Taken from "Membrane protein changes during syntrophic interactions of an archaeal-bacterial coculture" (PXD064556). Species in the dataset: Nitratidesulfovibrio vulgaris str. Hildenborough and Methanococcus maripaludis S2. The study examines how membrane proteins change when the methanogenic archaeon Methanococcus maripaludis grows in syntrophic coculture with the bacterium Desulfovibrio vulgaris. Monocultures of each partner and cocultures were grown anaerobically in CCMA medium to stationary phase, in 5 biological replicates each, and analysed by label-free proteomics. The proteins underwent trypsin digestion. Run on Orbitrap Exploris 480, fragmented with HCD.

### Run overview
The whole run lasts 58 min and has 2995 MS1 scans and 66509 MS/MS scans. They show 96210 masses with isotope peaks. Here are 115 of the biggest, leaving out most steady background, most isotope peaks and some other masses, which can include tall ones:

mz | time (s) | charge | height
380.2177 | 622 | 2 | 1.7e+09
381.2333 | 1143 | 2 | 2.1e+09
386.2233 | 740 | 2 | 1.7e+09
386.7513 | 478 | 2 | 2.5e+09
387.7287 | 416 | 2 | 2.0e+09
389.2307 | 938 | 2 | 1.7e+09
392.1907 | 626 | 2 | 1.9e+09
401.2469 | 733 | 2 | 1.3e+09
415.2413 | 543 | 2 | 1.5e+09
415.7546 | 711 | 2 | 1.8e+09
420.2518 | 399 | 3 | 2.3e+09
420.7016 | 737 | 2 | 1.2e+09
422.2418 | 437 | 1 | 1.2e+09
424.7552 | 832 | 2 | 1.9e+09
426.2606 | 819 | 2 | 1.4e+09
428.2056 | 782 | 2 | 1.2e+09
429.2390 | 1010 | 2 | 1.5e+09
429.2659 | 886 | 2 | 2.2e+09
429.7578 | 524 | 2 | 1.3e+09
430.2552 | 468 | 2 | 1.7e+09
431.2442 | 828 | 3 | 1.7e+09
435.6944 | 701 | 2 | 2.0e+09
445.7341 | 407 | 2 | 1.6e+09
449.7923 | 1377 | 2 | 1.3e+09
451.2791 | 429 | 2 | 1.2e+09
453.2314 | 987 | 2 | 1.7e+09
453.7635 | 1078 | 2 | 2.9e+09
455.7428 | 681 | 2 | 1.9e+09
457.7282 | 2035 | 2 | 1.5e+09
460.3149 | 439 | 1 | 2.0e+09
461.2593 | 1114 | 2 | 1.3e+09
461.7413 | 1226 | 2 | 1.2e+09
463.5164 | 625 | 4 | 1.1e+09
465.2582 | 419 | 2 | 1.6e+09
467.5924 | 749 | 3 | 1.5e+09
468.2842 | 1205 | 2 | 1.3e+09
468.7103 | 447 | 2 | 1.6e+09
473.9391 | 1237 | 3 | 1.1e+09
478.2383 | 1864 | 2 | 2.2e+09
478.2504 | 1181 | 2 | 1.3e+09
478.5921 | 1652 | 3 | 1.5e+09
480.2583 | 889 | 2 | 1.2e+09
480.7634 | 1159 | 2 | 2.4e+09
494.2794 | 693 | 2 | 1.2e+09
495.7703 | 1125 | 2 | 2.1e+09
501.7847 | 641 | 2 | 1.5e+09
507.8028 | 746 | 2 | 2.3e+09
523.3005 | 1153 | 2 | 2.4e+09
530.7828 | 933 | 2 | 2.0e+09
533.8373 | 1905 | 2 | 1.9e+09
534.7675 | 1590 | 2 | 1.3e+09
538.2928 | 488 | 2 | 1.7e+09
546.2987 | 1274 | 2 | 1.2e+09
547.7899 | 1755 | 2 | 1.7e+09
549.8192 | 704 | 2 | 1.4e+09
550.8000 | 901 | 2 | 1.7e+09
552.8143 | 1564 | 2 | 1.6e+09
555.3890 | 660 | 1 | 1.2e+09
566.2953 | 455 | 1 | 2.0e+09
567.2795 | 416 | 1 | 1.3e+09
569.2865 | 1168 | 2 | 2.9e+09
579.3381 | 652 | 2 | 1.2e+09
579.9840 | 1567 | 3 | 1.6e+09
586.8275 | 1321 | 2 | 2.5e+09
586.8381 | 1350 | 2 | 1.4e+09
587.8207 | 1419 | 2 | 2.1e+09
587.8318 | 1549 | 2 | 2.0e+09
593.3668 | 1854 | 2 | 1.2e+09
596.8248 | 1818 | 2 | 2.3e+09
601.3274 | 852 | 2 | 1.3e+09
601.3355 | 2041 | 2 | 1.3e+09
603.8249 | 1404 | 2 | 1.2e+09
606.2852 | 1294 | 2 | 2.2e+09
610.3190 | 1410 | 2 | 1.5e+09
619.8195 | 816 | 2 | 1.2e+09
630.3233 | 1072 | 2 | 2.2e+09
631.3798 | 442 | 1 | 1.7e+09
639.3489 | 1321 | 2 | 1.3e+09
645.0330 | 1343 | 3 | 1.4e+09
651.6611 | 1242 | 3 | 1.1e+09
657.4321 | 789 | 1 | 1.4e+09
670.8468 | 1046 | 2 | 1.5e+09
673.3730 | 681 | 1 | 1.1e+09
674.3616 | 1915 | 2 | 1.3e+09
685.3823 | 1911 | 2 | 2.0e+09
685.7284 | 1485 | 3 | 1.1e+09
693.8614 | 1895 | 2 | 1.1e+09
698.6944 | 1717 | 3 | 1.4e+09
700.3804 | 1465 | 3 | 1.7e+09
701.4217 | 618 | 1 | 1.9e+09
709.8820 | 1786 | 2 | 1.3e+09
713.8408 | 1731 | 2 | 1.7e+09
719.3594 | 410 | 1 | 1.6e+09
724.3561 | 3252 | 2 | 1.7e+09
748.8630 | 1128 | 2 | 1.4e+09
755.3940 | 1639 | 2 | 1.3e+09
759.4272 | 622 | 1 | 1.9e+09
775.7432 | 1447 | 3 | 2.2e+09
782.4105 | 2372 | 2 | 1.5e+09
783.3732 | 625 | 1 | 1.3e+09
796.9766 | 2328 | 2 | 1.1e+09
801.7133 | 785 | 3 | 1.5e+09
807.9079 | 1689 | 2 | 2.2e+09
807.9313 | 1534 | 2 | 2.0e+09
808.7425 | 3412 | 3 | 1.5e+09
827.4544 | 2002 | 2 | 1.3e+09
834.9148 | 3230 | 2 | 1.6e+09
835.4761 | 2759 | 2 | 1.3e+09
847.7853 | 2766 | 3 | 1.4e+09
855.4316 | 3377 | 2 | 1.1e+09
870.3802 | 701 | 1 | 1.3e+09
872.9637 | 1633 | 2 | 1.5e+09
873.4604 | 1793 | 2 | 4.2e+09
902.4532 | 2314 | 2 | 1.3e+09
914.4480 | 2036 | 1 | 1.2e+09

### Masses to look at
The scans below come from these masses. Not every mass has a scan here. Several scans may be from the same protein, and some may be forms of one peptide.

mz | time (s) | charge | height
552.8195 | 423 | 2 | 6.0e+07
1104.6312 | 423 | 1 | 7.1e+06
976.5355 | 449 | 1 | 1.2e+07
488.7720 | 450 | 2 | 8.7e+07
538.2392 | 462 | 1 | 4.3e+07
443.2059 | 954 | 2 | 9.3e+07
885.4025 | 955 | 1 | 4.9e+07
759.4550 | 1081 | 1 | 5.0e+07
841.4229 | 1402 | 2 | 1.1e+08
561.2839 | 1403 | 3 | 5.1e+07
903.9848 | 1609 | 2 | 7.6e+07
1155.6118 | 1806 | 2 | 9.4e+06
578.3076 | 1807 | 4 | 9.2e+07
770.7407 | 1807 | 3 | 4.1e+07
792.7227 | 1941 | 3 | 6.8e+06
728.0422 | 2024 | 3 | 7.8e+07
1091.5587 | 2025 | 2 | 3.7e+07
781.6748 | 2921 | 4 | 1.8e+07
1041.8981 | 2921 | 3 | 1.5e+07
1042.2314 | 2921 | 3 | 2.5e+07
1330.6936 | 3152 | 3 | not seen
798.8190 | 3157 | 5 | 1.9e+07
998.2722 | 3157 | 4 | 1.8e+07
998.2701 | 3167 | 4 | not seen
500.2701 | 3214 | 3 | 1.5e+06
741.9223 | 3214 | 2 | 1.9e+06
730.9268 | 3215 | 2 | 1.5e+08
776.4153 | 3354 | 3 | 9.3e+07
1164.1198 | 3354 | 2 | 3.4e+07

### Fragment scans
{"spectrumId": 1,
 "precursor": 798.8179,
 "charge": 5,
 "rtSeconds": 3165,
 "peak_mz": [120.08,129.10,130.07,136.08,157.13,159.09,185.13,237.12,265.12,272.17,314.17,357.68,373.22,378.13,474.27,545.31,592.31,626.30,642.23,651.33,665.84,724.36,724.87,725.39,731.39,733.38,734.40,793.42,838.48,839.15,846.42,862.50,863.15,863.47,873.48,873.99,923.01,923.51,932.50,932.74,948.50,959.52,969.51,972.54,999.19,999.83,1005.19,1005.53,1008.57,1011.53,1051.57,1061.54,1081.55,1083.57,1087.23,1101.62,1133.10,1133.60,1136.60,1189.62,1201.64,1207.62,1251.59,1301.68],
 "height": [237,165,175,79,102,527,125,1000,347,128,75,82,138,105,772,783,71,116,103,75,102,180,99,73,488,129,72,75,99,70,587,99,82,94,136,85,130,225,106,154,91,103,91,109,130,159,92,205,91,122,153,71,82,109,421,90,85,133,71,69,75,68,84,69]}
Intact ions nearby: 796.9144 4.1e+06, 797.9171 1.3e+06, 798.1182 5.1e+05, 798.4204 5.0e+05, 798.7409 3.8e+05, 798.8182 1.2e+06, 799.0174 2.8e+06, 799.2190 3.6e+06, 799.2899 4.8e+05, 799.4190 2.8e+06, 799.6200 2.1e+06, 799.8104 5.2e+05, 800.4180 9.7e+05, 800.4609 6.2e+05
Best candidate: TYFDDPKAIEALTFLVDLAGKHGVSPSGTIDWATTPR
Posterior probability: 0.90
Other contenders: none
Peak labels: imm(F) 120.08, imm(Y) 136.08, internal AI-CO 157.13, imm(W) 159.09, internal AI 185.13, a2 237.12, b2 265.12, y2 272.17, internal AIE 314.17, y6-NH3^2 357.68, y3 373.22, internal FDD 378.13, y4 474.27, y5 545.31, b11^2 626.30, b5 642.23, y12^2 651.33, b13-H2O^2 724.36, y6 731.39, b13^2 733.38, y23^3 793.42, y7 846.42, y8 959.52, y19^2 969.51, y21^2 1083.57, b31^3 1087.23, y22^2 1133.10, y22^2 iso1 1133.60, y23^2 1189.62, b11 1251.59, b24^2 1301.68

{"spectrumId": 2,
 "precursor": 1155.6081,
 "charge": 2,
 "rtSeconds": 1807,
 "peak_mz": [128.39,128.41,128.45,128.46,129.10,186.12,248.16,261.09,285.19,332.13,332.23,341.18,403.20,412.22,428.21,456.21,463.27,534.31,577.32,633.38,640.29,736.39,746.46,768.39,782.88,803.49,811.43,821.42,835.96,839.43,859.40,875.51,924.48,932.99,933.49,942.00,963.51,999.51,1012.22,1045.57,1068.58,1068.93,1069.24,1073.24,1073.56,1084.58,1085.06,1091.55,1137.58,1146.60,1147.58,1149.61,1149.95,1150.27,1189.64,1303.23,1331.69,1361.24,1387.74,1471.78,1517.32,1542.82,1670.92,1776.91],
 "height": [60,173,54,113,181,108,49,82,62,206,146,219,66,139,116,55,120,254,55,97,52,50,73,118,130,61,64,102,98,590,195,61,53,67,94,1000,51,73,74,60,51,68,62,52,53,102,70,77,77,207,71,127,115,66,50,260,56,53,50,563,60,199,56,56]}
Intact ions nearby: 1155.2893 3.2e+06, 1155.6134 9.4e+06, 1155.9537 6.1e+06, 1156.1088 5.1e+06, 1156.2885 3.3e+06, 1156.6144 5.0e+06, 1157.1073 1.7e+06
Best candidate: AAGLDPDKAPANWQELVAMGKK
Posterior probability: 0.99
Other contenders: none
Peak labels: y1-H2O 129.10, internal GK 186.12, y3 332.23, internal PDK 341.18, internal PDKA 412.22, b5 428.21, internal DPDK 456.21, y4 463.27, y5 534.31, y6 633.38, b7 640.29, y13^2 736.39, y7 746.46, b8 768.39, b15^2 782.88, a9 811.43, b9-H2O 821.42, y15^2 835.96, b9 839.43, y8 875.51, b18^2 924.48, y17-H2O^2 932.99, y17-NH3^2 933.49, y17^2 942.00, y18^2 999.51, b21-H2O^2 1073.56, y20^2 1084.58, p-H2O^2 1146.60, y10 1189.64, y13 1471.78, y14 1542.82, y15 1670.92, b17 1776.91
Looks chimeric with: MEAVGKQDPSVIKLHKDSINAHFDILSELTK, 3+, precursor 1155.29. Ions: y2 248.16, b2 261.09, b3 332.13, y5 577.32, y7 803.49, b8 859.40

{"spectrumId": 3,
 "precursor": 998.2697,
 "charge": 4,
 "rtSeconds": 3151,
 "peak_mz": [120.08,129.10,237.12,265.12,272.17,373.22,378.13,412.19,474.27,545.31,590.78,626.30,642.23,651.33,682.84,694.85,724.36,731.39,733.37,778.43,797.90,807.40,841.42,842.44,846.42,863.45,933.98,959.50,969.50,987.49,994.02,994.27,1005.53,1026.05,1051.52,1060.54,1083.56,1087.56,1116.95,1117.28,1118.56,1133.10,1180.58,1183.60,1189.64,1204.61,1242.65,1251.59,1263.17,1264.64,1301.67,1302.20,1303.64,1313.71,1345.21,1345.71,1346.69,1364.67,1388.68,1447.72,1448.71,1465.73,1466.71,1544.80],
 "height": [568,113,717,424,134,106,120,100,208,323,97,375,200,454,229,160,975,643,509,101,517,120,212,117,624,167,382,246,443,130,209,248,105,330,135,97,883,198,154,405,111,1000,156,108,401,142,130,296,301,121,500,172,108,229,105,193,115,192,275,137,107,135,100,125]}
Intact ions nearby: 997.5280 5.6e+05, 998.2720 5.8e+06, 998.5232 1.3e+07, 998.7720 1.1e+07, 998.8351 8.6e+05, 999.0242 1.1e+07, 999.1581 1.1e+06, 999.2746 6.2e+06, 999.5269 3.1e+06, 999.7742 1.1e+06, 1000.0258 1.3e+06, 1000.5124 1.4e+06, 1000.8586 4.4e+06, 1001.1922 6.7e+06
The same neutral mass as scan 1, in a different charge state and at about the same time. The peaks in common include that scan's y6, y7, y8, y12^2, y19^2, y21^2, y22^2 and y23^2.
Best candidate: TYFDDPKAIEALTFLVDLAGKHGVSPSGTIDWATTPR
Posterior probability: 0.99
Other contenders: none
Peak labels: imm(F) 120.08, a2 237.12, b2 265.12, y2 272.17, y3 373.22, internal FDD 378.13, b3 412.19, y4 474.27, y5 545.31, b10^2 590.78, b11^2 626.30, y12^2 651.33, b12^2 682.84, y13^2 694.85, b13-H2O^2 724.36, y6 731.39, b13^2 733.37, b14-H2O^2 797.90, y16^2 841.42, y24^3 842.44, y7 846.42, b15^2 863.45, y18^2 933.98, y8 959.50, y19^2 969.50, p-NH3^4 994.02, p-NH3^4 iso1 994.27, y20^2 1026.05, b9 1051.52, y9 1060.54, y21^2 1083.56, y32^3 1116.95, y32^3 iso1 1117.28, y22^2 1133.10, y23^2 1189.64, y11 1204.61, y35^3 1242.65, b11 1251.59, y24^2 1263.17, y12 1301.67, y25^2 1313.71, b25^2 1345.21, b25^2 iso1 1345.71, b12 1364.67, y13 1388.68, b13-H2O 1447.72, b13-NH3 1448.71, b13 1465.73, y15 1544.80

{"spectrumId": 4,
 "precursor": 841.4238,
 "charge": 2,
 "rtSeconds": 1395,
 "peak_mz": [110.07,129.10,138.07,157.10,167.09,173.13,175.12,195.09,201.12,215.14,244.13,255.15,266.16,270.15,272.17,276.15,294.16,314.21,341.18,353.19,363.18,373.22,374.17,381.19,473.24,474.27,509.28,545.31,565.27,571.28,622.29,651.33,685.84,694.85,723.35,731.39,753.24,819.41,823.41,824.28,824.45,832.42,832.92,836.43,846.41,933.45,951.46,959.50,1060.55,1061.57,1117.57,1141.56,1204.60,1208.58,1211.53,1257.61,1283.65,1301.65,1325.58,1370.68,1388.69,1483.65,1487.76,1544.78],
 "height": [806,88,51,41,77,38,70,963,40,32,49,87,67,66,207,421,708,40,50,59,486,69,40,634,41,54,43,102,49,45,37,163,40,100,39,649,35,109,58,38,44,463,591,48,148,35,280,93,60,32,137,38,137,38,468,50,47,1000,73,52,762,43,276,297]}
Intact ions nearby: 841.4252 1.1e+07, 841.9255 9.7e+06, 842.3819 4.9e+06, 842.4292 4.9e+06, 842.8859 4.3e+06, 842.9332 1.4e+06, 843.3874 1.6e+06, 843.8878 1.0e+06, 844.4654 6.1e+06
Compared with scan 3, this peptide measures about 2308.22 Da lighter. The peaks in common include scan 3's y8, y9, y11, y12, y12^2, y13, y13^2 and y15.
Best candidate: HGVSPSGTIDWATTPR
Posterior probability: 0.99
Other contenders: none
Peak labels: imm(H) 110.07, internal GV-CO 129.10, internal GV 157.10, a2 167.09, y1 175.12, b2 195.09, internal TI 215.14, internal GVS 244.13, y2-NH3 255.15, a3 266.16, y2 272.17, b3-H2O 276.15, b3 294.16, internal GVSP 341.18, a4 353.19, b4-H2O 363.18, y3 373.22, b4 381.19, y4 474.27, y5 545.31, b6 565.27, internal PSGTID 571.28, b7 622.29, y12^2 651.33, y13-H2O^2 685.84, y13^2 694.85, b8 723.35, y6 731.39, p-H2O^2 832.42, p-H2O^2 iso1 832.92, b9 836.43, y7 846.41, b10-H2O 933.45, b10 951.46, y8 959.50, y9 1060.55, y10 1117.57, y11 1204.60, b12 1208.58, y12-H2O 1283.65, y12 1301.65, y13-H2O 1370.68, y13 1388.69, y14 1487.76, y15 1544.78

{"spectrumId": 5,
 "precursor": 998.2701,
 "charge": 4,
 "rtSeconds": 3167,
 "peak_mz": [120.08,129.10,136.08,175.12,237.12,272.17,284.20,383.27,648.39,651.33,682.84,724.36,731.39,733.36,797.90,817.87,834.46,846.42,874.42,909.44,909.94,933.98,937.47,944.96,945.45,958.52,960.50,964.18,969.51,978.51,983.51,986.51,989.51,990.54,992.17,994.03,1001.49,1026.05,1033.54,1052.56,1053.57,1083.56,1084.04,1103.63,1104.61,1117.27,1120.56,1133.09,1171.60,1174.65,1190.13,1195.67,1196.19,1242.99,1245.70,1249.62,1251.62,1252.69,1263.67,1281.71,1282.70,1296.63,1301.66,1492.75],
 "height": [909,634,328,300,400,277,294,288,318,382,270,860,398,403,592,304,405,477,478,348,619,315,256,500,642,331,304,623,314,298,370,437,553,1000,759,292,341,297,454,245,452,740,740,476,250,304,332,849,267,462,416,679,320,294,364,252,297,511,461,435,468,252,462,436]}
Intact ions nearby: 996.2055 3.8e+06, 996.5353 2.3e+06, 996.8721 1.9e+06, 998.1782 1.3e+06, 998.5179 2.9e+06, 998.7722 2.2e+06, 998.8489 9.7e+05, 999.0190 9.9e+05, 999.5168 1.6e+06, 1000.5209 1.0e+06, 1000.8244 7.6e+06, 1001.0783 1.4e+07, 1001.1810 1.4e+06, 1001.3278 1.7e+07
The same precursor as scan 3 and at about the same time. Shared peaks include scan 3's y7, y12, y12^2, y18^2, y19^2, y20^2, y21^2 and y22^2.
Best candidate: TYFDDPKAIEALTFLVDLAGKHGVSPSGTIDWATTPR
Posterior probability: 0.90
Other contenders: none
Peak labels: imm(F) 120.08, imm(Y) 136.08, y1 175.12, a2 237.12, y2 272.17, y12^2 651.33, b12^2 682.84, b13-H2O^2 724.36, y6 731.39, b13^2 733.36, b14-H2O^2 797.90, y7 846.42, y18^2 933.98, y19-H2O^2 960.50, y19^2 969.51, y20^2 1026.05, y21^2 1083.56, y22^2 1133.09, y12 1301.66

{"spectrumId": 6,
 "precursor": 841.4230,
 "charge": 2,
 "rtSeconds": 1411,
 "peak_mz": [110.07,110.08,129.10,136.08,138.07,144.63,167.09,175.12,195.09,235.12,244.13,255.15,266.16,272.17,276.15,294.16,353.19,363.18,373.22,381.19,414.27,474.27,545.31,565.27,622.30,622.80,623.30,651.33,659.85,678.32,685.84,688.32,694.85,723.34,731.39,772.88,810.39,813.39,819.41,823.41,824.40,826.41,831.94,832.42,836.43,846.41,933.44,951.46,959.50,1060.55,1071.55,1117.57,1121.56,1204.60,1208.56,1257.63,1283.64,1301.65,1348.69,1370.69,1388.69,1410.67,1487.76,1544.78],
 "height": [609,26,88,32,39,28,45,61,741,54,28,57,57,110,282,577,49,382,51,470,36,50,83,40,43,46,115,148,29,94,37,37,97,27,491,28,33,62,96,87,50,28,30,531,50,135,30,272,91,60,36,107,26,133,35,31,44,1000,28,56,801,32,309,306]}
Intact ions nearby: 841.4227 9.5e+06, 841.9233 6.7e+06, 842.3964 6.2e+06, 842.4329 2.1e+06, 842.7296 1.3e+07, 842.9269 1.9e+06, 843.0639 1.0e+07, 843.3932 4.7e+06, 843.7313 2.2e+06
The same precursor as scan 4 and at about the same time. Shared peaks include that scan's y10, y11, y12, y12^2, y13, y13^2, y14 and y15.
Best candidate: HGVSPSGTIDWATTPR
Posterior probability: 0.99
Other contenders: none
Peak labels: imm(H) 110.07, a2 167.09, y1 175.12, b2 195.09, internal GVS 244.13, y2-NH3 255.15, a3 266.16, y2 272.17, b3-H2O 276.15, b3 294.16, a4 353.19, b4-H2O 363.18, y3 373.22, b4 381.19, y4 474.27, y5 545.31, b6 565.27, b7 622.30, y12^2 651.33, y13-H2O^2 685.84, y13^2 694.85, b8 723.34, y6 731.39, p-H2O^2 832.42, b9 836.43, y7 846.41, b10-H2O 933.44, b10 951.46, y8 959.50, y9 1060.55, y10 1117.57, y11 1204.60, b12 1208.56, y12-H2O 1283.64, y12 1301.65, y13-H2O 1370.69, y13 1388.69, b14 1410.67, y14 1487.76, y15 1544.78

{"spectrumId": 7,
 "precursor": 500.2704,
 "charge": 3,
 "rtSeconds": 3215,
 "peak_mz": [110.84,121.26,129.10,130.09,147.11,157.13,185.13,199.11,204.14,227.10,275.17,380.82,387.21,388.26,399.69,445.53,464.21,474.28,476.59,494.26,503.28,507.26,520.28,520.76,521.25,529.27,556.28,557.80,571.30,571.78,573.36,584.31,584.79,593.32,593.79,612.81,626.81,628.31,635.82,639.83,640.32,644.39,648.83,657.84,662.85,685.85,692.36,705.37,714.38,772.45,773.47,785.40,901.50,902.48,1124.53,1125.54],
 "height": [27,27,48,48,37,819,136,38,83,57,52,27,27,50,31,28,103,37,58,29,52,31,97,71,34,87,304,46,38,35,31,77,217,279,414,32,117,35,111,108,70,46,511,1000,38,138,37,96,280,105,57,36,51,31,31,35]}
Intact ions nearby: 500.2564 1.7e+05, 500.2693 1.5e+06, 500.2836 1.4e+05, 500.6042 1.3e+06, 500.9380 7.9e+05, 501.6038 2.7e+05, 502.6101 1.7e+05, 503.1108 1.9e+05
Best candidate: AIEALTFLVDLAGK, carrying a potassium ion in place of a proton (+37.956 Da) at an undetermined site
Posterior probability: 0.90
Other contenders: none
Peak labels: y1-H2O 129.10, y1-NH3 130.09, y1 147.11, a2 157.13, b2 185.13, y2 204.14, y3 275.17, y4 388.26, y13^3 476.59, p-H2O^3 494.26, y10^2 557.80, y11-H2O^2 584.31, y11^2 593.32, y6 640.32, y12-H2O^2 648.83, y12^2 657.84, y13-H2O^2 705.37, y13^2 714.38

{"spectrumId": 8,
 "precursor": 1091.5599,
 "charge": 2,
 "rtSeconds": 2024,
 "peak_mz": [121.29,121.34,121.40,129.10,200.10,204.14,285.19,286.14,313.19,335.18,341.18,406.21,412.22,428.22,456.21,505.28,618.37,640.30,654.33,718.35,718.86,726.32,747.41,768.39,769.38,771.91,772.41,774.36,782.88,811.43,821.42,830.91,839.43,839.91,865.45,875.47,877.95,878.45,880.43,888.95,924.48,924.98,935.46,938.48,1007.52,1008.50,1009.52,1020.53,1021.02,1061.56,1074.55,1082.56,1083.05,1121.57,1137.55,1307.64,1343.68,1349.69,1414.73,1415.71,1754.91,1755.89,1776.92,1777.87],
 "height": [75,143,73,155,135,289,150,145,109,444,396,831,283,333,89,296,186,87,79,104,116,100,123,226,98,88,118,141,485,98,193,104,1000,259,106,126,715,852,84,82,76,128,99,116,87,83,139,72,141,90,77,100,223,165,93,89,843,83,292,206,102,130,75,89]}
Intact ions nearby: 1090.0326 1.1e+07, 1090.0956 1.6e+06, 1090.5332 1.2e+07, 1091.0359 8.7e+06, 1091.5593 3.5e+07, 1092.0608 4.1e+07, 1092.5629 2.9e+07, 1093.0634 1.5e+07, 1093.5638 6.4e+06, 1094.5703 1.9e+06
Compared with scan 2, the neutral mass is about 128.10 Da lighter. Recurring here: that scan's b5, b7, b8, b9, b15^2, b17 and b18^2. Moved by the same mass: that scan's y3 to 204.14 (y2 here), y4 to 335.18 (y3 here), y5 to 406.21 (y4 here), y6 to 505.28 (y5 here), y7 to 618.37 (y6 here).
Best candidate: AAGLDPDKAPANWQELVAMGK
Posterior probability: 0.99
Other contenders: none
Peak labels: y1-H2O 129.10, b3 200.10, y2 204.14, a4 285.19, internal GLD 286.14, b4 313.19, y3 335.18, internal PDK 341.18, y4 406.21, internal PDKA 412.22, b5 428.22, internal DPDK 456.21, y5 505.28, y6 618.37, b7 640.30, b13^2 654.33, b14^2 718.35, internal PANWQE 726.32, y7 747.41, b8 768.39, y14^2 771.91, y14^2 iso1 772.41, b15-NH3^2 774.36, b15^2 782.88, b9-H2O 821.42, b16-NH3^2 830.91, b9 839.43, y8 875.47, y16^2 877.95, y16^2 iso1 878.45, b17-NH3^2 880.43, b17^2 888.95, b18^2 924.48, b18^2 iso1 924.98, y17^2 935.46, b11 1007.52, b20-H2O^2 1009.52, y19^2 1020.53, y19^2 iso1 1021.02, y9 1061.56, p-H2O^2 1082.56, p-NH3^2 1083.05, b12 1121.57, b13 1307.64, y12 1343.68, y13 1414.73, y16 1754.91, b17 1776.92

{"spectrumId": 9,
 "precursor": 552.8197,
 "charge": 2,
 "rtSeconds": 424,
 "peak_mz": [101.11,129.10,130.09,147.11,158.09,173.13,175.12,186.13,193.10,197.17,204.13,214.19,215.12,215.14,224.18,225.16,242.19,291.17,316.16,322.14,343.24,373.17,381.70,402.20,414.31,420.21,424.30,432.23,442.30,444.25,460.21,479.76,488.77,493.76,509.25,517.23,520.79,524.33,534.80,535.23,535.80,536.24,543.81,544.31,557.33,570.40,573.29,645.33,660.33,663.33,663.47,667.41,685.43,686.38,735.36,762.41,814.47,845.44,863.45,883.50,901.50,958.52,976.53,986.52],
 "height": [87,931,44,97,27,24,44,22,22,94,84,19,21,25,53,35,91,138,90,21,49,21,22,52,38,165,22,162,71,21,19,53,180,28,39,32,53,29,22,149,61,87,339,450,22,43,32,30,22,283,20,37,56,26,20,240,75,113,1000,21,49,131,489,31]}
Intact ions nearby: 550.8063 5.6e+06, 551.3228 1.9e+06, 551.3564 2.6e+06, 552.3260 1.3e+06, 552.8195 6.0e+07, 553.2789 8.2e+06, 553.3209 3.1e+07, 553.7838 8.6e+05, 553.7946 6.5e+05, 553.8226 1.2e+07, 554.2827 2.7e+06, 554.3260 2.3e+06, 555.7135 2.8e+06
Best candidate: KLTVKDESGK
Posterior probability: 0.99
Other contenders: none
Peak labels: a1 101.11, y1-H2O 129.10, y1-NH3 130.09, y1 147.11, y2-H2O 186.13, y2 204.13, a2 214.19, b2-H2O 224.18, b2-NH3 225.16, b2 242.19, y3 291.17, b3 343.24, internal KDE 373.17, y7^2 381.70, y4-H2O 402.20, a4 414.31, y4 420.21, b4-H2O 424.30, y8^2 432.23, b4 442.30, internal TVKD 444.25, internal KDES 460.21, b9^2 479.76, y9^2 488.77, y5-H2O 517.23, p-H2O^2 543.81, p-NH3^2 544.31, b5 570.40, y6-H2O 645.33, y6 663.33, b6-H2O 667.41, b6 685.43, y7 762.41, b7 814.47, y8-H2O 845.44, y8 863.45, b8-H2O 883.50, b8 901.50, b9 958.52, y9 976.53

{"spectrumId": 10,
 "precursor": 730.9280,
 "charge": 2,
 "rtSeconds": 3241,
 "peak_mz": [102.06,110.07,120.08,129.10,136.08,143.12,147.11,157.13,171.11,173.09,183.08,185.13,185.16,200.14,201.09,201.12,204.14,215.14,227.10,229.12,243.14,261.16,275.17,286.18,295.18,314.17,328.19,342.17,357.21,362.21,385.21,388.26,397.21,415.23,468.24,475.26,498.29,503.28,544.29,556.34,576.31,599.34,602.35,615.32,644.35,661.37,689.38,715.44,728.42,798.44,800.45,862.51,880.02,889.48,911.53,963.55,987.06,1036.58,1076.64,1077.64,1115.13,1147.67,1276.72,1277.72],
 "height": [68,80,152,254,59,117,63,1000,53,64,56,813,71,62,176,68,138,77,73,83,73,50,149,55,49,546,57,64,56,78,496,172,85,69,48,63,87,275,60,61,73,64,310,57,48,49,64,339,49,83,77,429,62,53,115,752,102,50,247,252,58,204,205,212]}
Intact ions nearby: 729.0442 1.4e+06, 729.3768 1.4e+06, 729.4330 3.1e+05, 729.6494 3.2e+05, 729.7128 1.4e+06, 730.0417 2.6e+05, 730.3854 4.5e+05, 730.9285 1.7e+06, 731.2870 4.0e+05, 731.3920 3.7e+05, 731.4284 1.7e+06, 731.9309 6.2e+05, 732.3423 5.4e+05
Against scan 7, the neutral mass is about 37.95 Da lighter. Shared peaks include that scan's b2, y1, y2, y3 and y4.
Best candidate: AIEALTFLVDLAGK
Posterior probability: 0.99
Other contenders: none
Peak labels: imm(E) 102.06, imm(F) 120.08, y1-H2O 129.10, y1 147.11, a2 157.13, internal EA-CO 173.09, internal EA-H2O 183.08, b2 185.13, internal EA 201.09, internal DL-CO 201.12, y2 204.14, internal LT 215.14, internal DL 229.12, internal IE 243.14, internal FL 261.16, y3 275.17, a3 286.18, b3 314.17, internal LVD 328.19, a4 357.21, internal LTF 362.21, b4 385.21, y4 388.26, internal FLVD 475.26, b5 498.29, y5 503.28, b6 599.34, y6 602.35, y7 715.44, y8 862.51, y9 963.55, y10 1076.64, y10 iso1 1077.64, y11 1147.67, y12 1276.72, y12 iso1 1277.72

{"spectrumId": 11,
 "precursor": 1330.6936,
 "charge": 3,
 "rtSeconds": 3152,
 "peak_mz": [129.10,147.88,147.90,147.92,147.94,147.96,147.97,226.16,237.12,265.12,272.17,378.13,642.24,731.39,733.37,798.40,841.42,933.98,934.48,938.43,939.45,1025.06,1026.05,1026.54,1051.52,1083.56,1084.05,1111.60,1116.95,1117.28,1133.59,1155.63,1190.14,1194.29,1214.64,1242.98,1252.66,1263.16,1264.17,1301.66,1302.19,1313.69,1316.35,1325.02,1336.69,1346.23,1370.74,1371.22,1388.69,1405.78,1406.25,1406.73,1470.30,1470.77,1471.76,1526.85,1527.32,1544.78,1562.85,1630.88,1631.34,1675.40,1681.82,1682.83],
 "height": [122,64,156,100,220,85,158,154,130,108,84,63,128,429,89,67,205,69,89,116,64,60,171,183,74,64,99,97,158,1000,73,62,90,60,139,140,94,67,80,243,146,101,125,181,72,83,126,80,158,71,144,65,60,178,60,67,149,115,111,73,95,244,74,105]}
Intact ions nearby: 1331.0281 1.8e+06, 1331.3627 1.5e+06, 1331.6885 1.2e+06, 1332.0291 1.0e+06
The same neutral mass as scan 1, in a different charge state and at about the same time. The peaks in common include that scan's b2, b5, b13^2, y2, y6 and y21^2.
Best candidate: TYFDDPKAIEALTFLVDLAGKHGVSPSGTIDWATTPR
Posterior probability: 0.90
Other contenders: none
Peak labels: a2 237.12, b2 265.12, y2 272.17, internal FDD 378.13, b5 642.24, y6 731.39, b13^2 733.37, b14-NH3^2 798.40, y16^2 841.42, y18^2 933.98, y18^2 iso1 934.48, b8 938.43, y20^2 1026.05, b9 1051.52, y21^2 1083.56, b22-H2O^2 1214.64, y24^2 1263.16, y12 1301.66, y25^2 1313.69, p-NH3^3 1325.02, b25-NH3^2 1336.69, y13 1388.69, y15 1544.78, y16 1681.82, y16 iso1 1682.83

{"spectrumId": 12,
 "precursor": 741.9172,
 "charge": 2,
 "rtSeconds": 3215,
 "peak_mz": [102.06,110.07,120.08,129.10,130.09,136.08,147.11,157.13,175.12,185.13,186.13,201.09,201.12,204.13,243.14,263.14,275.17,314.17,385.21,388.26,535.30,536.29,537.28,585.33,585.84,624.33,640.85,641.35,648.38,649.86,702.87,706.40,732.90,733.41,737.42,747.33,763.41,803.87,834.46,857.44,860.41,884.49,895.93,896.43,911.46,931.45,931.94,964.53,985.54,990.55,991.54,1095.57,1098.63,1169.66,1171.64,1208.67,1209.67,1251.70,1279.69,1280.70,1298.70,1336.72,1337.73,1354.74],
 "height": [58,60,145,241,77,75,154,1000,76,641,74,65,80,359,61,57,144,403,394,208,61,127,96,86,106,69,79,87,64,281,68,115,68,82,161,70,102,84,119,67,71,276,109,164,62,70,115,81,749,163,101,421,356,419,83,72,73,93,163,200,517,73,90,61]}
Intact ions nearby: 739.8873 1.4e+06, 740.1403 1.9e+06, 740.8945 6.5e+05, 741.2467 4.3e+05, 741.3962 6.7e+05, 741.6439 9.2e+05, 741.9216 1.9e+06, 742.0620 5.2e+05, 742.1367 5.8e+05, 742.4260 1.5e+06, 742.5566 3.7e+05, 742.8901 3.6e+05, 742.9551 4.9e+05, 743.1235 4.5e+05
Against scan 10, this peptide measures about 21.98 Da heavier. The peaks in common include scan 10's b2, b3, b4, y1, y2, y3 and y4. Shifted by that mass: scan 10's y6 to 624.33, y7 to 737.42, y8 to 884.49, y9 to 985.54, y10 to 1098.63.
Best candidate: AIEALTFLVDLAGK with a sodium ion in place of a proton (+21.982 Da); the site is not settled
Posterior probability: 0.90
Other contenders: none
Peak labels: imm(E) 102.06, imm(F) 120.08, y1-H2O 129.10, y1-NH3 130.09, y1 147.11, a2 157.13, b2 185.13, internal EA 201.09, y2 204.13, internal IE 243.14, y3 275.17, b3 314.17, b4 385.21, y4 388.26, y11^2 585.33, y11^2 iso1 585.84, y6 624.33, y12-H2O^2 640.85, y12-NH3^2 641.35, y12^2 649.86, y13^2 706.40, p-H2O^2 732.90, y7 737.42, y8 884.49, y9 985.54, b10 1095.57, y10 1098.63, y11 1169.66, b11 1208.67, b11 iso1 1209.67, a12 1251.70, b12 1279.69, y12-H2O 1280.70, y12 1298.70, b13 1336.72, b13 iso1 1337.73

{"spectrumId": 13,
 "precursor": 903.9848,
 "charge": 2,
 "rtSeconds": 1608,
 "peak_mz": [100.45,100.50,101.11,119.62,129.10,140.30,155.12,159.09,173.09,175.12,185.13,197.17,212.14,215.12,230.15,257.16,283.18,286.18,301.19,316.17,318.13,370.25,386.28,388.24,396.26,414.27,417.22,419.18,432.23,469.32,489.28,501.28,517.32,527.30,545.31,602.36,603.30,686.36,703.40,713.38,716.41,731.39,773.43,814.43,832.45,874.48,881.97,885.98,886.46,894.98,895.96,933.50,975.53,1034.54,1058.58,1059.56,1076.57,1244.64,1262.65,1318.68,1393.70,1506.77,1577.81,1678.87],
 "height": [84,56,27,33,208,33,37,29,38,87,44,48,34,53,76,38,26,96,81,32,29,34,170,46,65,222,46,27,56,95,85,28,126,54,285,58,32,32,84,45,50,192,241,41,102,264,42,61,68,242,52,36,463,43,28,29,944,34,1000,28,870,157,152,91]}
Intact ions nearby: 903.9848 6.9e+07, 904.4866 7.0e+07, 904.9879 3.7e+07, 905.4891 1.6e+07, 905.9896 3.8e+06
Best candidate: KTAIMWTTTGNLTNVR
Posterior probability: 0.99
Other contenders: none
Peak labels: a1 101.11, imm(W) 159.09, internal TA 173.09, y1 175.12, internal AI 185.13, b2-H2O 212.14, b2 230.15, y2-NH3 257.16, b3-H2O 283.18, internal TAI 286.18, b3 301.19, internal AIM 316.17, internal MW 318.13, a4 386.28, y3 388.24, b4-H2O 396.26, b4 414.27, internal TAIM 417.22, internal MWT 419.18, y4 489.28, a5 517.32, b5-H2O 527.30, b5 545.31, y5 602.36, b11^2 603.30, a6 703.40, b6-H2O 713.38, y6 716.41, b6 731.39, y7 773.43, b7-H2O 814.43, b7 832.45, y8 874.48, p-H2O^2 894.98, b8 933.50, y9 975.53, b9 1034.54, y10-NH3 1059.56, y10 1076.57, y11-H2O 1244.64, y11 1262.65, b12 1318.68, y12 1393.70, y13 1506.77, y14 1577.81, y15 1678.87

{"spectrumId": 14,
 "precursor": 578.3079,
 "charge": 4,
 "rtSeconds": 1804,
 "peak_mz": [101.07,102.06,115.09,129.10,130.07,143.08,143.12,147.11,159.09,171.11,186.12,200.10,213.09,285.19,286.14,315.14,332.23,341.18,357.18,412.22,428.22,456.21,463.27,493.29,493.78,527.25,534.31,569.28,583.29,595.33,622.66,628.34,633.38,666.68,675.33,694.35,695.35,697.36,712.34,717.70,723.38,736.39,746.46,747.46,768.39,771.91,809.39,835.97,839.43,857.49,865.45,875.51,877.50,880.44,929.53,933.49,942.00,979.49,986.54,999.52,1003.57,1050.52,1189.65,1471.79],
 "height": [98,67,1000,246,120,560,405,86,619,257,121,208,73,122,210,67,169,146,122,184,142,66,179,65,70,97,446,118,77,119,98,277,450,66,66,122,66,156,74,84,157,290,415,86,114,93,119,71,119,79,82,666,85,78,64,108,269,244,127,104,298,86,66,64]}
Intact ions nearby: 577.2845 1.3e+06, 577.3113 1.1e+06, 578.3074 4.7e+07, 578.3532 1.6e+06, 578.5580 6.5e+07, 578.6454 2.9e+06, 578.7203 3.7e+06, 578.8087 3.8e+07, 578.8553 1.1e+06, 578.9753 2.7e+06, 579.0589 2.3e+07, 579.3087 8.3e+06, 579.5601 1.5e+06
Same neutral mass as scan 2, at another charge and at about the same time. Recurring here: that scan's y7, y8, y10, y13, y13^2, y15^2, y17^2 and y18^2.
Best candidate: AAGLDPDKAPANWQELVAMGKK
Posterior probability: 0.99
Other contenders: none
Peak labels: imm(Q) 101.07, imm(E) 102.06, a2 115.09, y1-H2O 129.10, b2 143.08, internal GL-CO 143.12, y1 147.11, imm(W) 159.09, internal GL 171.11, internal GK 186.12, b3 200.10, internal DP 213.09, internal GLD 286.14, internal WQ 315.14, y3 332.23, internal PDK 341.18, internal AGLD 357.18, internal PDKA 412.22, b5 428.22, internal DPDK 456.21, y4 463.27, y5 534.31, y10^2 595.33, y17^3 628.34, y6 633.38, y18^3 666.68, y20^3 723.38, y13^2 736.39, y7 746.46, b8 768.39, y14^2 771.91, y15^2 835.97, b9 839.43, y8-H2O 857.49, y8 875.51, b17-NH3^2 880.44, y17-NH3^2 933.49, y17^2 942.00, y9-NH3 986.54, y18^2 999.52, y9 1003.57, y10 1189.65, y13 1471.79

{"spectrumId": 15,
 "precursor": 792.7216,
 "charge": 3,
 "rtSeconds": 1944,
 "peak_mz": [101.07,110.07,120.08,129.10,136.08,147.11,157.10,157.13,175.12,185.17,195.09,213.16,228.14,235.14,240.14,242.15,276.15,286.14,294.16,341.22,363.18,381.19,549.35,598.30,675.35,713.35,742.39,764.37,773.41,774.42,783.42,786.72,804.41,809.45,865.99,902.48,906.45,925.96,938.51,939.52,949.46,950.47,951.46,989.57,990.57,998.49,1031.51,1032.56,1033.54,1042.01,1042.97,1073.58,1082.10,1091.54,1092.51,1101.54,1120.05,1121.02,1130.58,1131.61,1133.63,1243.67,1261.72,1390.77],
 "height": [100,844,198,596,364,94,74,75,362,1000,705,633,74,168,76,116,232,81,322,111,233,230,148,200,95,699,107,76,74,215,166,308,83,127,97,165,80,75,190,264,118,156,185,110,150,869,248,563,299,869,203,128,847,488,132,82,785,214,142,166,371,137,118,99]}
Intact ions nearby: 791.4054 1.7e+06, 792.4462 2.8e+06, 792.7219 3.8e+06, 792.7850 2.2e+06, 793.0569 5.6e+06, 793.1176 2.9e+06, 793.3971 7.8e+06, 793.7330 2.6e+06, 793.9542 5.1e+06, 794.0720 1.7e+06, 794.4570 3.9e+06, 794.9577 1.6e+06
Relative to scan 4, this peptide measures about 694.31 Da heavier. Recurring here: scan 4's b2, b3, b4, b10 and y1. Shifted by that mass, divided by the ion's charge: that scan's y12^2 to 998.49 (y17^2 here), y13^2 to 1042.01 (y18^2 here).
Best candidate: HGVSPSGTIDWATTPRDFFER
Posterior probability: 0.90
Other contenders: none
Peak labels: imm(H) 110.07, imm(F) 120.08, internal GV-CO 129.10, internal GV 157.10, y1 175.12, b2 195.09, b3-H2O 276.15, b3 294.16, b4-H2O 363.18, b4 381.19, y4 598.30, y11^2 713.35, p-H2O^3 786.72, y15^2 906.45, y7-NH3 949.46, b10 951.46, y17^2 998.49, y18^2 1042.01, y19^2 1091.54, b20-H2O^2 1092.51, y20^2 1120.05

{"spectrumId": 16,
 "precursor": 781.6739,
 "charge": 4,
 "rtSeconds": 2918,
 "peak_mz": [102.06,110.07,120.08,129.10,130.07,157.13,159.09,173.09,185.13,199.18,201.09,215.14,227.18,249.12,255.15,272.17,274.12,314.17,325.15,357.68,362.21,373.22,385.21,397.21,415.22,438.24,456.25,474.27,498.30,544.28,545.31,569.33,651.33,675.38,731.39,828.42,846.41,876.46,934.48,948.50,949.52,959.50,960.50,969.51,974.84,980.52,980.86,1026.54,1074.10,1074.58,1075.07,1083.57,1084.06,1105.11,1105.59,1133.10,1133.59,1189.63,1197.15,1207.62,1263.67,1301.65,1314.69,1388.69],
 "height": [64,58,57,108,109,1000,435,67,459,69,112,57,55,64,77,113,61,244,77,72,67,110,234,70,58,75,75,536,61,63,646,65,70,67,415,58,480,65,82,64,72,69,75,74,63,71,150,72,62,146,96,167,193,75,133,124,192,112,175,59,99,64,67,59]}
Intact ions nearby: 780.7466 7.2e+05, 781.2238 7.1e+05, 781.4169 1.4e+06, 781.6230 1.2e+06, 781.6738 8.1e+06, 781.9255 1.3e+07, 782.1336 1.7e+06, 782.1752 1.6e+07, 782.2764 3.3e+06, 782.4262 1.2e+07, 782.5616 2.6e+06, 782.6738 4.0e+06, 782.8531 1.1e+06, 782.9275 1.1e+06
Relative to scan 3, the neutral mass is about 866.38 Da lighter. Shared peaks include scan 3's y7, y8, y12, y12^2, y13, y19^2, y22^2 and y23^2. Moved by the same mass: scan 3's b9 to 185.13 (b2 here), b11 to 385.21 (b4 here), b12 to 498.30 (b5 here).
Best candidate: AIEALTFLVDLAGKHGVSPSGTIDWATTPR
Posterior probability: 0.99
Other contenders: none
Peak labels: imm(E) 102.06, imm(H) 110.07, imm(F) 120.08, a2 157.13, imm(W) 159.09, internal AT 173.09, b2 185.13, internal EA 201.09, internal LT 215.14, internal TF 249.12, y2-NH3 255.15, y2 272.17, b3 314.17, y6-NH3^2 357.68, internal LTF 362.21, y3 373.22, b4 385.21, internal EALT 415.22, y4 474.27, b5 498.30, y5 545.31, y12^2 651.33, y6 731.39, y7 846.41, y8 959.50, y8 iso1 960.50, y19^2 969.51, y28^3 980.52, y28^3 iso1 980.86, b22-NH3^2 1074.58, y22^2 1133.10, y23^2 1189.63, b24^2 1197.15, y12 1301.65, y13 1388.69

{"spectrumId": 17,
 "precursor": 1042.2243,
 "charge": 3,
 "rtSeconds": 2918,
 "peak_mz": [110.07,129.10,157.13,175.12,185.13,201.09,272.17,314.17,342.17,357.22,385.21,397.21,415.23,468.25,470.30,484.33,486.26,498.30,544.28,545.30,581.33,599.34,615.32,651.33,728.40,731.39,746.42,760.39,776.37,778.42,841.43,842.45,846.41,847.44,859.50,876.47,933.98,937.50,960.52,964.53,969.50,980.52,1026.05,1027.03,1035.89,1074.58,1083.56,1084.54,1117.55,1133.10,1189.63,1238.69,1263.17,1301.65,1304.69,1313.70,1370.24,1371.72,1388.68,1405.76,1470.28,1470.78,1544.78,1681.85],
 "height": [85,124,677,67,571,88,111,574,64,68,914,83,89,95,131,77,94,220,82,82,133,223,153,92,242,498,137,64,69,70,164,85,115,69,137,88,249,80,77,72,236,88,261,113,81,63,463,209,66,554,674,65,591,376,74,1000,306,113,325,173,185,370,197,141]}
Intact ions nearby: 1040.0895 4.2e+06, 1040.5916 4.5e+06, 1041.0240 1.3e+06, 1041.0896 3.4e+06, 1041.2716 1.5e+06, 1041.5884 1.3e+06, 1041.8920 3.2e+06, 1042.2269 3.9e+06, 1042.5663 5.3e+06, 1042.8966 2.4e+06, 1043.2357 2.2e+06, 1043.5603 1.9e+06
Best candidate: AIEALTFLVDLAGKHGVSPSGTIDWATTPR isolated at M+1
Posterior probability: 0.99
Other contenders: none
Peak labels: imm(H) 110.07, a2 157.13, y1 175.12, b2 185.13, internal EA 201.09, y2 272.17, b3 314.17, b4 385.21, a5 470.30, b5 498.30, y5 545.30, b6-H2O 581.33, b6 599.34, y12^2 651.33, b7-H2O 728.40, y6 731.39, b7 746.42, y16^2 841.43, y7 846.41, b8 859.50, y18^2 933.98, y27^3 937.50, y19^2 969.50, y28^3 980.52, y20^2 1026.05, p-H2O^3 1035.89, b22-NH3^2 1074.58, y21^2 1083.56, y22^2 1133.10, y23^2 1189.63, y24^2 1263.17, y12 1301.65, y25-H2O^2 1304.69, y25^2 1313.70, y26^2 1370.24, y13 1388.68, y27^2 1405.76, y28^2 1470.28, y28^2 iso1 1470.78, y15 1544.78, y16 1681.85

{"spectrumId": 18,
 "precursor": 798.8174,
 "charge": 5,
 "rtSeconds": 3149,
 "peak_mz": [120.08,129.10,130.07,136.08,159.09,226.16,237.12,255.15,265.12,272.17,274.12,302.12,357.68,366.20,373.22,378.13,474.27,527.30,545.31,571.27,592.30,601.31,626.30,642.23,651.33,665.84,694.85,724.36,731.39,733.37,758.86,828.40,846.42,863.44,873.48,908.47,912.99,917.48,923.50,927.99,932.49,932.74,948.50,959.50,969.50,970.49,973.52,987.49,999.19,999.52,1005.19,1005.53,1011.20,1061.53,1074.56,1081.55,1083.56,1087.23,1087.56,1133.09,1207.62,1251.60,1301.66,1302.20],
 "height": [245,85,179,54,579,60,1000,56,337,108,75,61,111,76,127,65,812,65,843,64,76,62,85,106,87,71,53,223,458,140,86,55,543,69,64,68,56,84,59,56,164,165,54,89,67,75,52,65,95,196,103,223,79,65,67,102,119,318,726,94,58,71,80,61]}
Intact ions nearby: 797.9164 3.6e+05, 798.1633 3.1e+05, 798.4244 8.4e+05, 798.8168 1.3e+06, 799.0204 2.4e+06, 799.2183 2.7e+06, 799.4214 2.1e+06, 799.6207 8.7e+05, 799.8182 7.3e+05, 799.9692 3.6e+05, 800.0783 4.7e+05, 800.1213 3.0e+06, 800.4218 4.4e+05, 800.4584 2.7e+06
Same neutral mass as scan 5, at another charge and at about the same time. Recurring here: scan 5's y2, y6, y7, y12, y12^2, y19^2, y21^2 and y22^2.
Best candidate: TYFDDPKAIEALTFLVDLAGKHGVSPSGTIDWATTPR
Posterior probability: 0.90
Other contenders: none
Peak labels: imm(F) 120.08, imm(Y) 136.08, imm(W) 159.09, internal PK 226.16, a2 237.12, y2-NH3 255.15, b2 265.12, y2 272.17, internal DW-CO 274.12, internal DW 302.12, y6-NH3^2 357.68, y6^2 366.20, y3 373.22, internal FDD 378.13, y4 474.27, y5-H2O 527.30, y5 545.31, internal PSGTID 571.27, b11^2 626.30, y12^2 651.33, y13^2 694.85, b13-H2O^2 724.36, y6 731.39, b13^2 733.37, y7-H2O 828.40, y7 846.42, b15^2 863.44, b16^2 912.99, y8 959.50, y19^2 969.50, b17^2 970.49, b29^3 1011.20, y21-H2O^2 1074.56, y21^2 1083.56, b31^3 1087.23, b31^3 iso1 1087.56, y22^2 1133.09, b11 1251.60, y12 1301.66

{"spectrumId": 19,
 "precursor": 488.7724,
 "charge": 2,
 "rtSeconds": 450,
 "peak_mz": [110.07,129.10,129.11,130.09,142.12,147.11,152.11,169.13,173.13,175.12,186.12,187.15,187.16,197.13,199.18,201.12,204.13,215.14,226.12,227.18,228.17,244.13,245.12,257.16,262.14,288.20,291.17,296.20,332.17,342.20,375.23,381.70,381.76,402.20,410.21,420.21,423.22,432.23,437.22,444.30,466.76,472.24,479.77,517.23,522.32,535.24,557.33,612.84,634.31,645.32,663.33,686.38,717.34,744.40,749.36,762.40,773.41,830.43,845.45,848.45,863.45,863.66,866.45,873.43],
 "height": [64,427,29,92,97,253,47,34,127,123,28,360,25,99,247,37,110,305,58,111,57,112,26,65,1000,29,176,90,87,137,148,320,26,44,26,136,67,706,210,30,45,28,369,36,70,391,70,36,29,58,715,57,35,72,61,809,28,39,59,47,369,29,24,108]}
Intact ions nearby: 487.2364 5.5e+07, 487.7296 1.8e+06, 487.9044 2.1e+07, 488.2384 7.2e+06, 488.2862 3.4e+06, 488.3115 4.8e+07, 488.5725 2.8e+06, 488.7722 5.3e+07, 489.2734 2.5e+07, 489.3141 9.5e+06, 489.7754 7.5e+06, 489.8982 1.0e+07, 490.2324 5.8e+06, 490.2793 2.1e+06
Against scan 9, this peptide measures about 128.09 Da lighter. The peaks in common include that scan's y2, y3, y4, y6, y7, y7^2, y8 and y8^2. Moved by the same mass: that scan's b3 to 215.14 (b2 here), b6 to 557.33 (b5 here), b7 to 686.38 (b6 here), b8 to 773.41 (b7 here), b9 to 830.43 (b8 here).
Best candidate: LTVKDESGK
Posterior probability: 0.99
Other contenders: none
Peak labels: y1-H2O 129.10, y1-NH3 130.09, y1 147.11, internal TV-CO 173.13, y2-H2O 186.12, a2 187.15, b2-H2O 197.13, internal TV 201.12, y2 204.13, b2 215.14, internal VK 228.17, internal KD 244.13, y3 291.17, b3-H2O 296.20, y6^2 332.17, y7^2 381.70, y4-H2O 402.20, y4 420.21, y8-H2O^2 423.22, y8^2 432.23, p-H2O^2 479.77, y5-H2O 517.23, y5 535.24, b5 557.33, y6-H2O 645.32, y6 663.33, b6 686.38, y7-H2O 744.40, y7 762.40, b7 773.41, b8 830.43, y8 863.45

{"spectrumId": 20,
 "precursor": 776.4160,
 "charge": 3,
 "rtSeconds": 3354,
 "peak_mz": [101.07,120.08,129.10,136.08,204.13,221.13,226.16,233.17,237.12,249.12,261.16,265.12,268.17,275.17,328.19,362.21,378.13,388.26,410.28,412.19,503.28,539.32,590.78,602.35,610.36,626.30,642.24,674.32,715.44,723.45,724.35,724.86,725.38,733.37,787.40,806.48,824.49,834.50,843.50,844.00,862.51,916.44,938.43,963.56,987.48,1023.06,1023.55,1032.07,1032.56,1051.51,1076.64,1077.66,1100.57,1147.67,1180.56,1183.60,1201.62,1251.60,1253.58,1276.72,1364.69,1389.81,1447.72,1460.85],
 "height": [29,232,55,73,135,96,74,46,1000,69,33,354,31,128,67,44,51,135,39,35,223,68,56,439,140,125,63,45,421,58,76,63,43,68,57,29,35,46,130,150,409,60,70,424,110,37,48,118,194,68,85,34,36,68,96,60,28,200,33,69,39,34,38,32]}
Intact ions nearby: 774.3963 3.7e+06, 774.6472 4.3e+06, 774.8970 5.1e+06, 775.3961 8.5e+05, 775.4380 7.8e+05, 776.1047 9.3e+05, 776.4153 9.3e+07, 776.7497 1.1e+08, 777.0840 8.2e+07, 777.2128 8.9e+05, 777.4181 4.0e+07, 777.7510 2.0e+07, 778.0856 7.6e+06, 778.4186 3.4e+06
Relative to scan 10, this peptide measures about 866.38 Da heavier. Shared peaks include that scan's y5, y6, y7, y8, y9, y10, y11 and y12. Moved by the same mass: that scan's b2 to 1051.51 (b9 here), b3 to 1180.56 (b10 here), b4 to 1251.60 (b11 here), b5 to 1364.69 (b12 here).
Best candidate: TYFDDPKAIEALTFLVDLAGK
Posterior probability: 0.99
Other contenders: none
Peak labels: imm(F) 120.08, y1-H2O 129.10, imm(Y) 136.08, y2 204.13, internal TF-CO 221.13, internal PK 226.16, internal FL-CO 233.17, a2 237.12, internal TF 249.12, internal FL 261.16, b2 265.12, y3 275.17, internal LVD 328.19, internal LTF 362.21, internal FDD 378.13, y4 388.26, internal PKAI 410.28, b3 412.19, y5 503.28, internal PKAIE 539.32, b10^2 590.78, y6 602.35, internal PKAIEA 610.36, b11^2 626.30, b5 642.24, y7 715.44, b13^2 733.37, y16-H2O^2 834.50, y16^2 843.50, y16^2 iso1 844.00, y8 862.51, b8 938.43, y9 963.56, y19-H2O^2 1023.06, y19-NH3^2 1023.55, y19^2 1032.07, y19^2 iso1 1032.56, b9 1051.51, y10 1076.64, y11 1147.67, b10 1180.56, b11 1251.60, y12 1276.72, b12 1364.69, y13 1389.81, b13-H2O 1447.72, y14 1460.85

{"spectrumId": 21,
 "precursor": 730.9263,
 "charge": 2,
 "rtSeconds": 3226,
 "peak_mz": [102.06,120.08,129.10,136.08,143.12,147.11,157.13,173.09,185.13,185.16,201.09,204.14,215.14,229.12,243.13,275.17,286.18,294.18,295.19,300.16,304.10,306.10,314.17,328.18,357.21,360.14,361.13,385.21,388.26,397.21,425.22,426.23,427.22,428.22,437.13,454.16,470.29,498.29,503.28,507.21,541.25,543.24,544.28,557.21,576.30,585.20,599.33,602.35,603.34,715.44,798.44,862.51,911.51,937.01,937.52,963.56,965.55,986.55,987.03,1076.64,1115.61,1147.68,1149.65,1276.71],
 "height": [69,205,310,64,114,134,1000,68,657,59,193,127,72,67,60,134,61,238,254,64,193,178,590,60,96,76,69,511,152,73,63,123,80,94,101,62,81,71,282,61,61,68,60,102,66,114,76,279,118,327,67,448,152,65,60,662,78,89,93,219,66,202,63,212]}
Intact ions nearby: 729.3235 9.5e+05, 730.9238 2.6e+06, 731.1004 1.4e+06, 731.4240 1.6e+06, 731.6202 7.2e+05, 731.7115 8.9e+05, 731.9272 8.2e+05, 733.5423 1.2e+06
The same precursor as scan 10 and at about the same time. Shared peaks include scan 10's y5, y6, y7, y8, y9, y10, y11 and y12.
Best candidate: AIEALTFLVDLAGK
Posterior probability: 0.99
Other contenders: none
Peak labels: imm(E) 102.06, imm(F) 120.08, y1-H2O 129.10, y1 147.11, a2 157.13, internal EA-CO 173.09, b2 185.13, internal EA 201.09, y2 204.14, internal LT 215.14, internal DL 229.12, internal IE 243.13, y3 275.17, a3 286.18, internal DLA 300.16, b3 314.17, a4 357.21, b4 385.21, y4 388.26, b5 498.29, y5 503.28, y6 602.35, y7 715.44, y8 862.51, y9 963.56, y10 1076.64, y11 1147.68, y12 1276.71

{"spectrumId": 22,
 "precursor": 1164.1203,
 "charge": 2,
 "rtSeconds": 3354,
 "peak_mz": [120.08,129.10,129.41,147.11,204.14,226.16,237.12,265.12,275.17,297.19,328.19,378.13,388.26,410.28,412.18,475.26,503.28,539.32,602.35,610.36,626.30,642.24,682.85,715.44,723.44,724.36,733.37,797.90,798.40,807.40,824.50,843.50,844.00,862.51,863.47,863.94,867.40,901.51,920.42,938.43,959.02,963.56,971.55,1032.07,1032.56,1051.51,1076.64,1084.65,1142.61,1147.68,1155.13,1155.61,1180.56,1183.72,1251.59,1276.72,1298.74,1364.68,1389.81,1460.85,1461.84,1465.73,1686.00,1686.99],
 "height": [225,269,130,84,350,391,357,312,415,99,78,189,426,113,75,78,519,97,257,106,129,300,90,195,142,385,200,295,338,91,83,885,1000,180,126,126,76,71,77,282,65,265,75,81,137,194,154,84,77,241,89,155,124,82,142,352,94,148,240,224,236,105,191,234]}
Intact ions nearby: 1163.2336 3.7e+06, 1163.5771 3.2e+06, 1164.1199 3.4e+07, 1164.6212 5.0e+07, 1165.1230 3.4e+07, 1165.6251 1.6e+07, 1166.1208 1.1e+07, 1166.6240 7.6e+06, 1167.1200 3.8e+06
The same neutral mass as scan 20, at another charge and at about the same time. Recurring here: that scan's y9, y10, y11, y12, y13, y14, y16^2 and y19^2.
Best candidate: TYFDDPKAIEALTFLVDLAGK
Posterior probability: 0.99
Other contenders: none
Peak labels: imm(F) 120.08, y1-H2O 129.10, y1 147.11, y2 204.14, internal PK 226.16, a2 237.12, b2 265.12, y3 275.17, internal PKA 297.19, internal LVD 328.19, internal FDD 378.13, y4 388.26, internal PKAI 410.28, internal FLVD 475.26, y5 503.28, internal PKAIE 539.32, y6 602.35, internal PKAIEA 610.36, b11^2 626.30, b5 642.24, b12^2 682.85, y7 715.44, b13-H2O^2 724.36, b13^2 733.37, b14-H2O^2 797.90, b14-H2O^2 iso1 798.40, y16^2 843.50, y16^2 iso1 844.00, y8 862.51, b7 867.40, b8-H2O 920.42, b8 938.43, y9 963.56, y19^2 1032.07, b9 1051.51, y10 1076.64, y11 1147.68, p-NH3^2 1155.61, b10 1180.56, b11 1251.59, y12 1276.72, b12 1364.68, y13 1389.81, y14 1460.85, y14 iso1 1461.84, b13 1465.73, y16 1686.00

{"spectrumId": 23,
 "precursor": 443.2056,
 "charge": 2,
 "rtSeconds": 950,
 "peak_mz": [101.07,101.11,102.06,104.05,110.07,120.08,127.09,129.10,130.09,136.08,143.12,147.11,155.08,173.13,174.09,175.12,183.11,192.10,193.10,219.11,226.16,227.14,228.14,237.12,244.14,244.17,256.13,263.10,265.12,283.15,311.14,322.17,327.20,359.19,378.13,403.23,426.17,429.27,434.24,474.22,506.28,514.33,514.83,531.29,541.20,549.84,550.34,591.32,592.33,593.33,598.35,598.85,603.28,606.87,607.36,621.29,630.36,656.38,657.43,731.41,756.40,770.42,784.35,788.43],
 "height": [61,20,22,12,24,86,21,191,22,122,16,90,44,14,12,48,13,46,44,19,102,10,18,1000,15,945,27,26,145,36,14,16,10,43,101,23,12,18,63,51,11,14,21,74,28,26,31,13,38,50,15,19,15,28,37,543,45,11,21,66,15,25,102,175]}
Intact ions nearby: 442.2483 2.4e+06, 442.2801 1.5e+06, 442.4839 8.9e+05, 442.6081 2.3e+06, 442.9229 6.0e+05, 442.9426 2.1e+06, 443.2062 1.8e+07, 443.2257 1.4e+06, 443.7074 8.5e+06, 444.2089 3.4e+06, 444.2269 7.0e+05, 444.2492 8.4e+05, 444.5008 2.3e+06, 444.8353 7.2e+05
Compared with scan 22, the neutral mass is about 1441.83 Da lighter. The peaks in common include scan 22's b2 and y1. Shifted by that mass: that scan's y16 to 244.17 (y2 here).
Best candidate: TYFDDPK
Posterior probability: 0.99
Other contenders: none
Peak labels: imm(K) 101.11, imm(F) 120.08, y1-H2O 129.10, y1-NH3 130.09, imm(Y) 136.08, y1 147.11, y2-H2O 226.16, y2-NH3 227.14, a2 237.12, y2 244.17, internal FD 263.10, b2 265.12, internal YF-CO 283.15, internal YF 311.14, y3 359.19, internal FDD 378.13, internal YFD 426.17, y4 474.22, internal YFDD 541.20, y5-H2O 603.28, y5 621.29, y6 784.35

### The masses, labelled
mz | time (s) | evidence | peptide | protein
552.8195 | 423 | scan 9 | KLTVKDESGK | ABC transporter, periplasmic substrate-binding protein (Q725I7)
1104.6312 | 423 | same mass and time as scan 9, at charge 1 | KLTVKDESGK | ABC transporter, periplasmic substrate-binding protein (Q725I7)
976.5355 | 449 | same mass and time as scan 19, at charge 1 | LTVKDESGK | ABC transporter, periplasmic substrate-binding protein (Q725I7)
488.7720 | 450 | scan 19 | LTVKDESGK | ABC transporter, periplasmic substrate-binding protein (Q725I7)
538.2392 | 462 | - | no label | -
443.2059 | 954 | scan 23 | TYFDDPK | ABC transporter, periplasmic substrate-binding protein (Q725I7)
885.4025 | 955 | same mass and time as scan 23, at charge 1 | TYFDDPK | ABC transporter, periplasmic substrate-binding protein (Q725I7)
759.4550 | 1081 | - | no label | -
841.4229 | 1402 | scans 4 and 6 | HGVSPSGTIDWATTPR | ABC transporter, periplasmic substrate-binding protein (Q725I7)
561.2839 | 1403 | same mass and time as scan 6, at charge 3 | HGVSPSGTIDWATTPR | ABC transporter, periplasmic substrate-binding protein (Q725I7)
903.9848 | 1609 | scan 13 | KTAIMWTTTGNLTNVR | ABC transporter, periplasmic substrate-binding protein (Q725I7)
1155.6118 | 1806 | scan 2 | AAGLDPDKAPANWQELVAMGKK | ABC transporter, periplasmic substrate-binding protein (Q725I7)
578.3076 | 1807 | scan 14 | AAGLDPDKAPANWQELVAMGKK | ABC transporter, periplasmic substrate-binding protein (Q725I7)
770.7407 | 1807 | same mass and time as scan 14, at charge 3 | AAGLDPDKAPANWQELVAMGKK | ABC transporter, periplasmic substrate-binding protein (Q725I7)
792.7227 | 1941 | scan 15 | HGVSPSGTIDWATTPRDFFER | ABC transporter, periplasmic substrate-binding protein (Q725I7)
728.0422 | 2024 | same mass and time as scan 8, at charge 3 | AAGLDPDKAPANWQELVAMGK | ABC transporter, periplasmic substrate-binding protein (Q725I7)
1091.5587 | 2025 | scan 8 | AAGLDPDKAPANWQELVAMGK | ABC transporter, periplasmic substrate-binding protein (Q725I7)
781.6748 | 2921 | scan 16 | AIEALTFLVDLAGKHGVSPSGTIDWATTPR | ABC transporter, periplasmic substrate-binding protein (Q725I7)
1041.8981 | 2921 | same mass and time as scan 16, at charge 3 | AIEALTFLVDLAGKHGVSPSGTIDWATTPR | ABC transporter, periplasmic substrate-binding protein (Q725I7)
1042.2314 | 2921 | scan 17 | AIEALTFLVDLAGKHGVSPSGTIDWATTPR isolated at M+1 | ABC transporter, periplasmic substrate-binding protein (Q725I7)
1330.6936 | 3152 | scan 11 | TYFDDPKAIEALTFLVDLAGKHGVSPSGTIDWATTPR | ABC transporter, periplasmic substrate-binding protein (Q725I7)
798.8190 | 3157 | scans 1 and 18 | TYFDDPKAIEALTFLVDLAGKHGVSPSGTIDWATTPR | ABC transporter, periplasmic substrate-binding protein (Q725I7)
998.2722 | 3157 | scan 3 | TYFDDPKAIEALTFLVDLAGKHGVSPSGTIDWATTPR | ABC transporter, periplasmic substrate-binding protein (Q725I7)
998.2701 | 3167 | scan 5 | TYFDDPKAIEALTFLVDLAGKHGVSPSGTIDWATTPR | ABC transporter, periplasmic substrate-binding protein (Q725I7)
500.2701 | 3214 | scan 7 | AIEALTFLVDLAGK with a potassium ion in place of a proton (+37.956 Da); the site is not settled | ABC transporter, periplasmic substrate-binding protein (Q725I7)
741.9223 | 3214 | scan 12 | AIEALTFLVDLAGK + a sodium ion in place of a proton (+21.982 Da) (site open) | ABC transporter, periplasmic substrate-binding protein (Q725I7)
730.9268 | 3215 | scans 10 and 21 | AIEALTFLVDLAGK | ABC transporter, periplasmic substrate-binding protein (Q725I7)
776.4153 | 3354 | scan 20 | TYFDDPKAIEALTFLVDLAGK | ABC transporter, periplasmic substrate-binding protein (Q725I7)
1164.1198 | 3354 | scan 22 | TYFDDPKAIEALTFLVDLAGK | ABC transporter, periplasmic substrate-binding protein (Q725I7)

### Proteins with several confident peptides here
- Scans 1, 2, 3, 4, 5, 6, 7, 8, 9, 10, 11, 12, 13, 14, 15, 16, 17, 18, 19, 20, 21, 22 and 23: 12 peptides of ABC transporter, periplasmic substrate-binding protein (DVU_3162, Q725I7, Nitratidesulfovibrio vulgaris). These scans cover residues 161-191 and 228-285 of its 431 residues.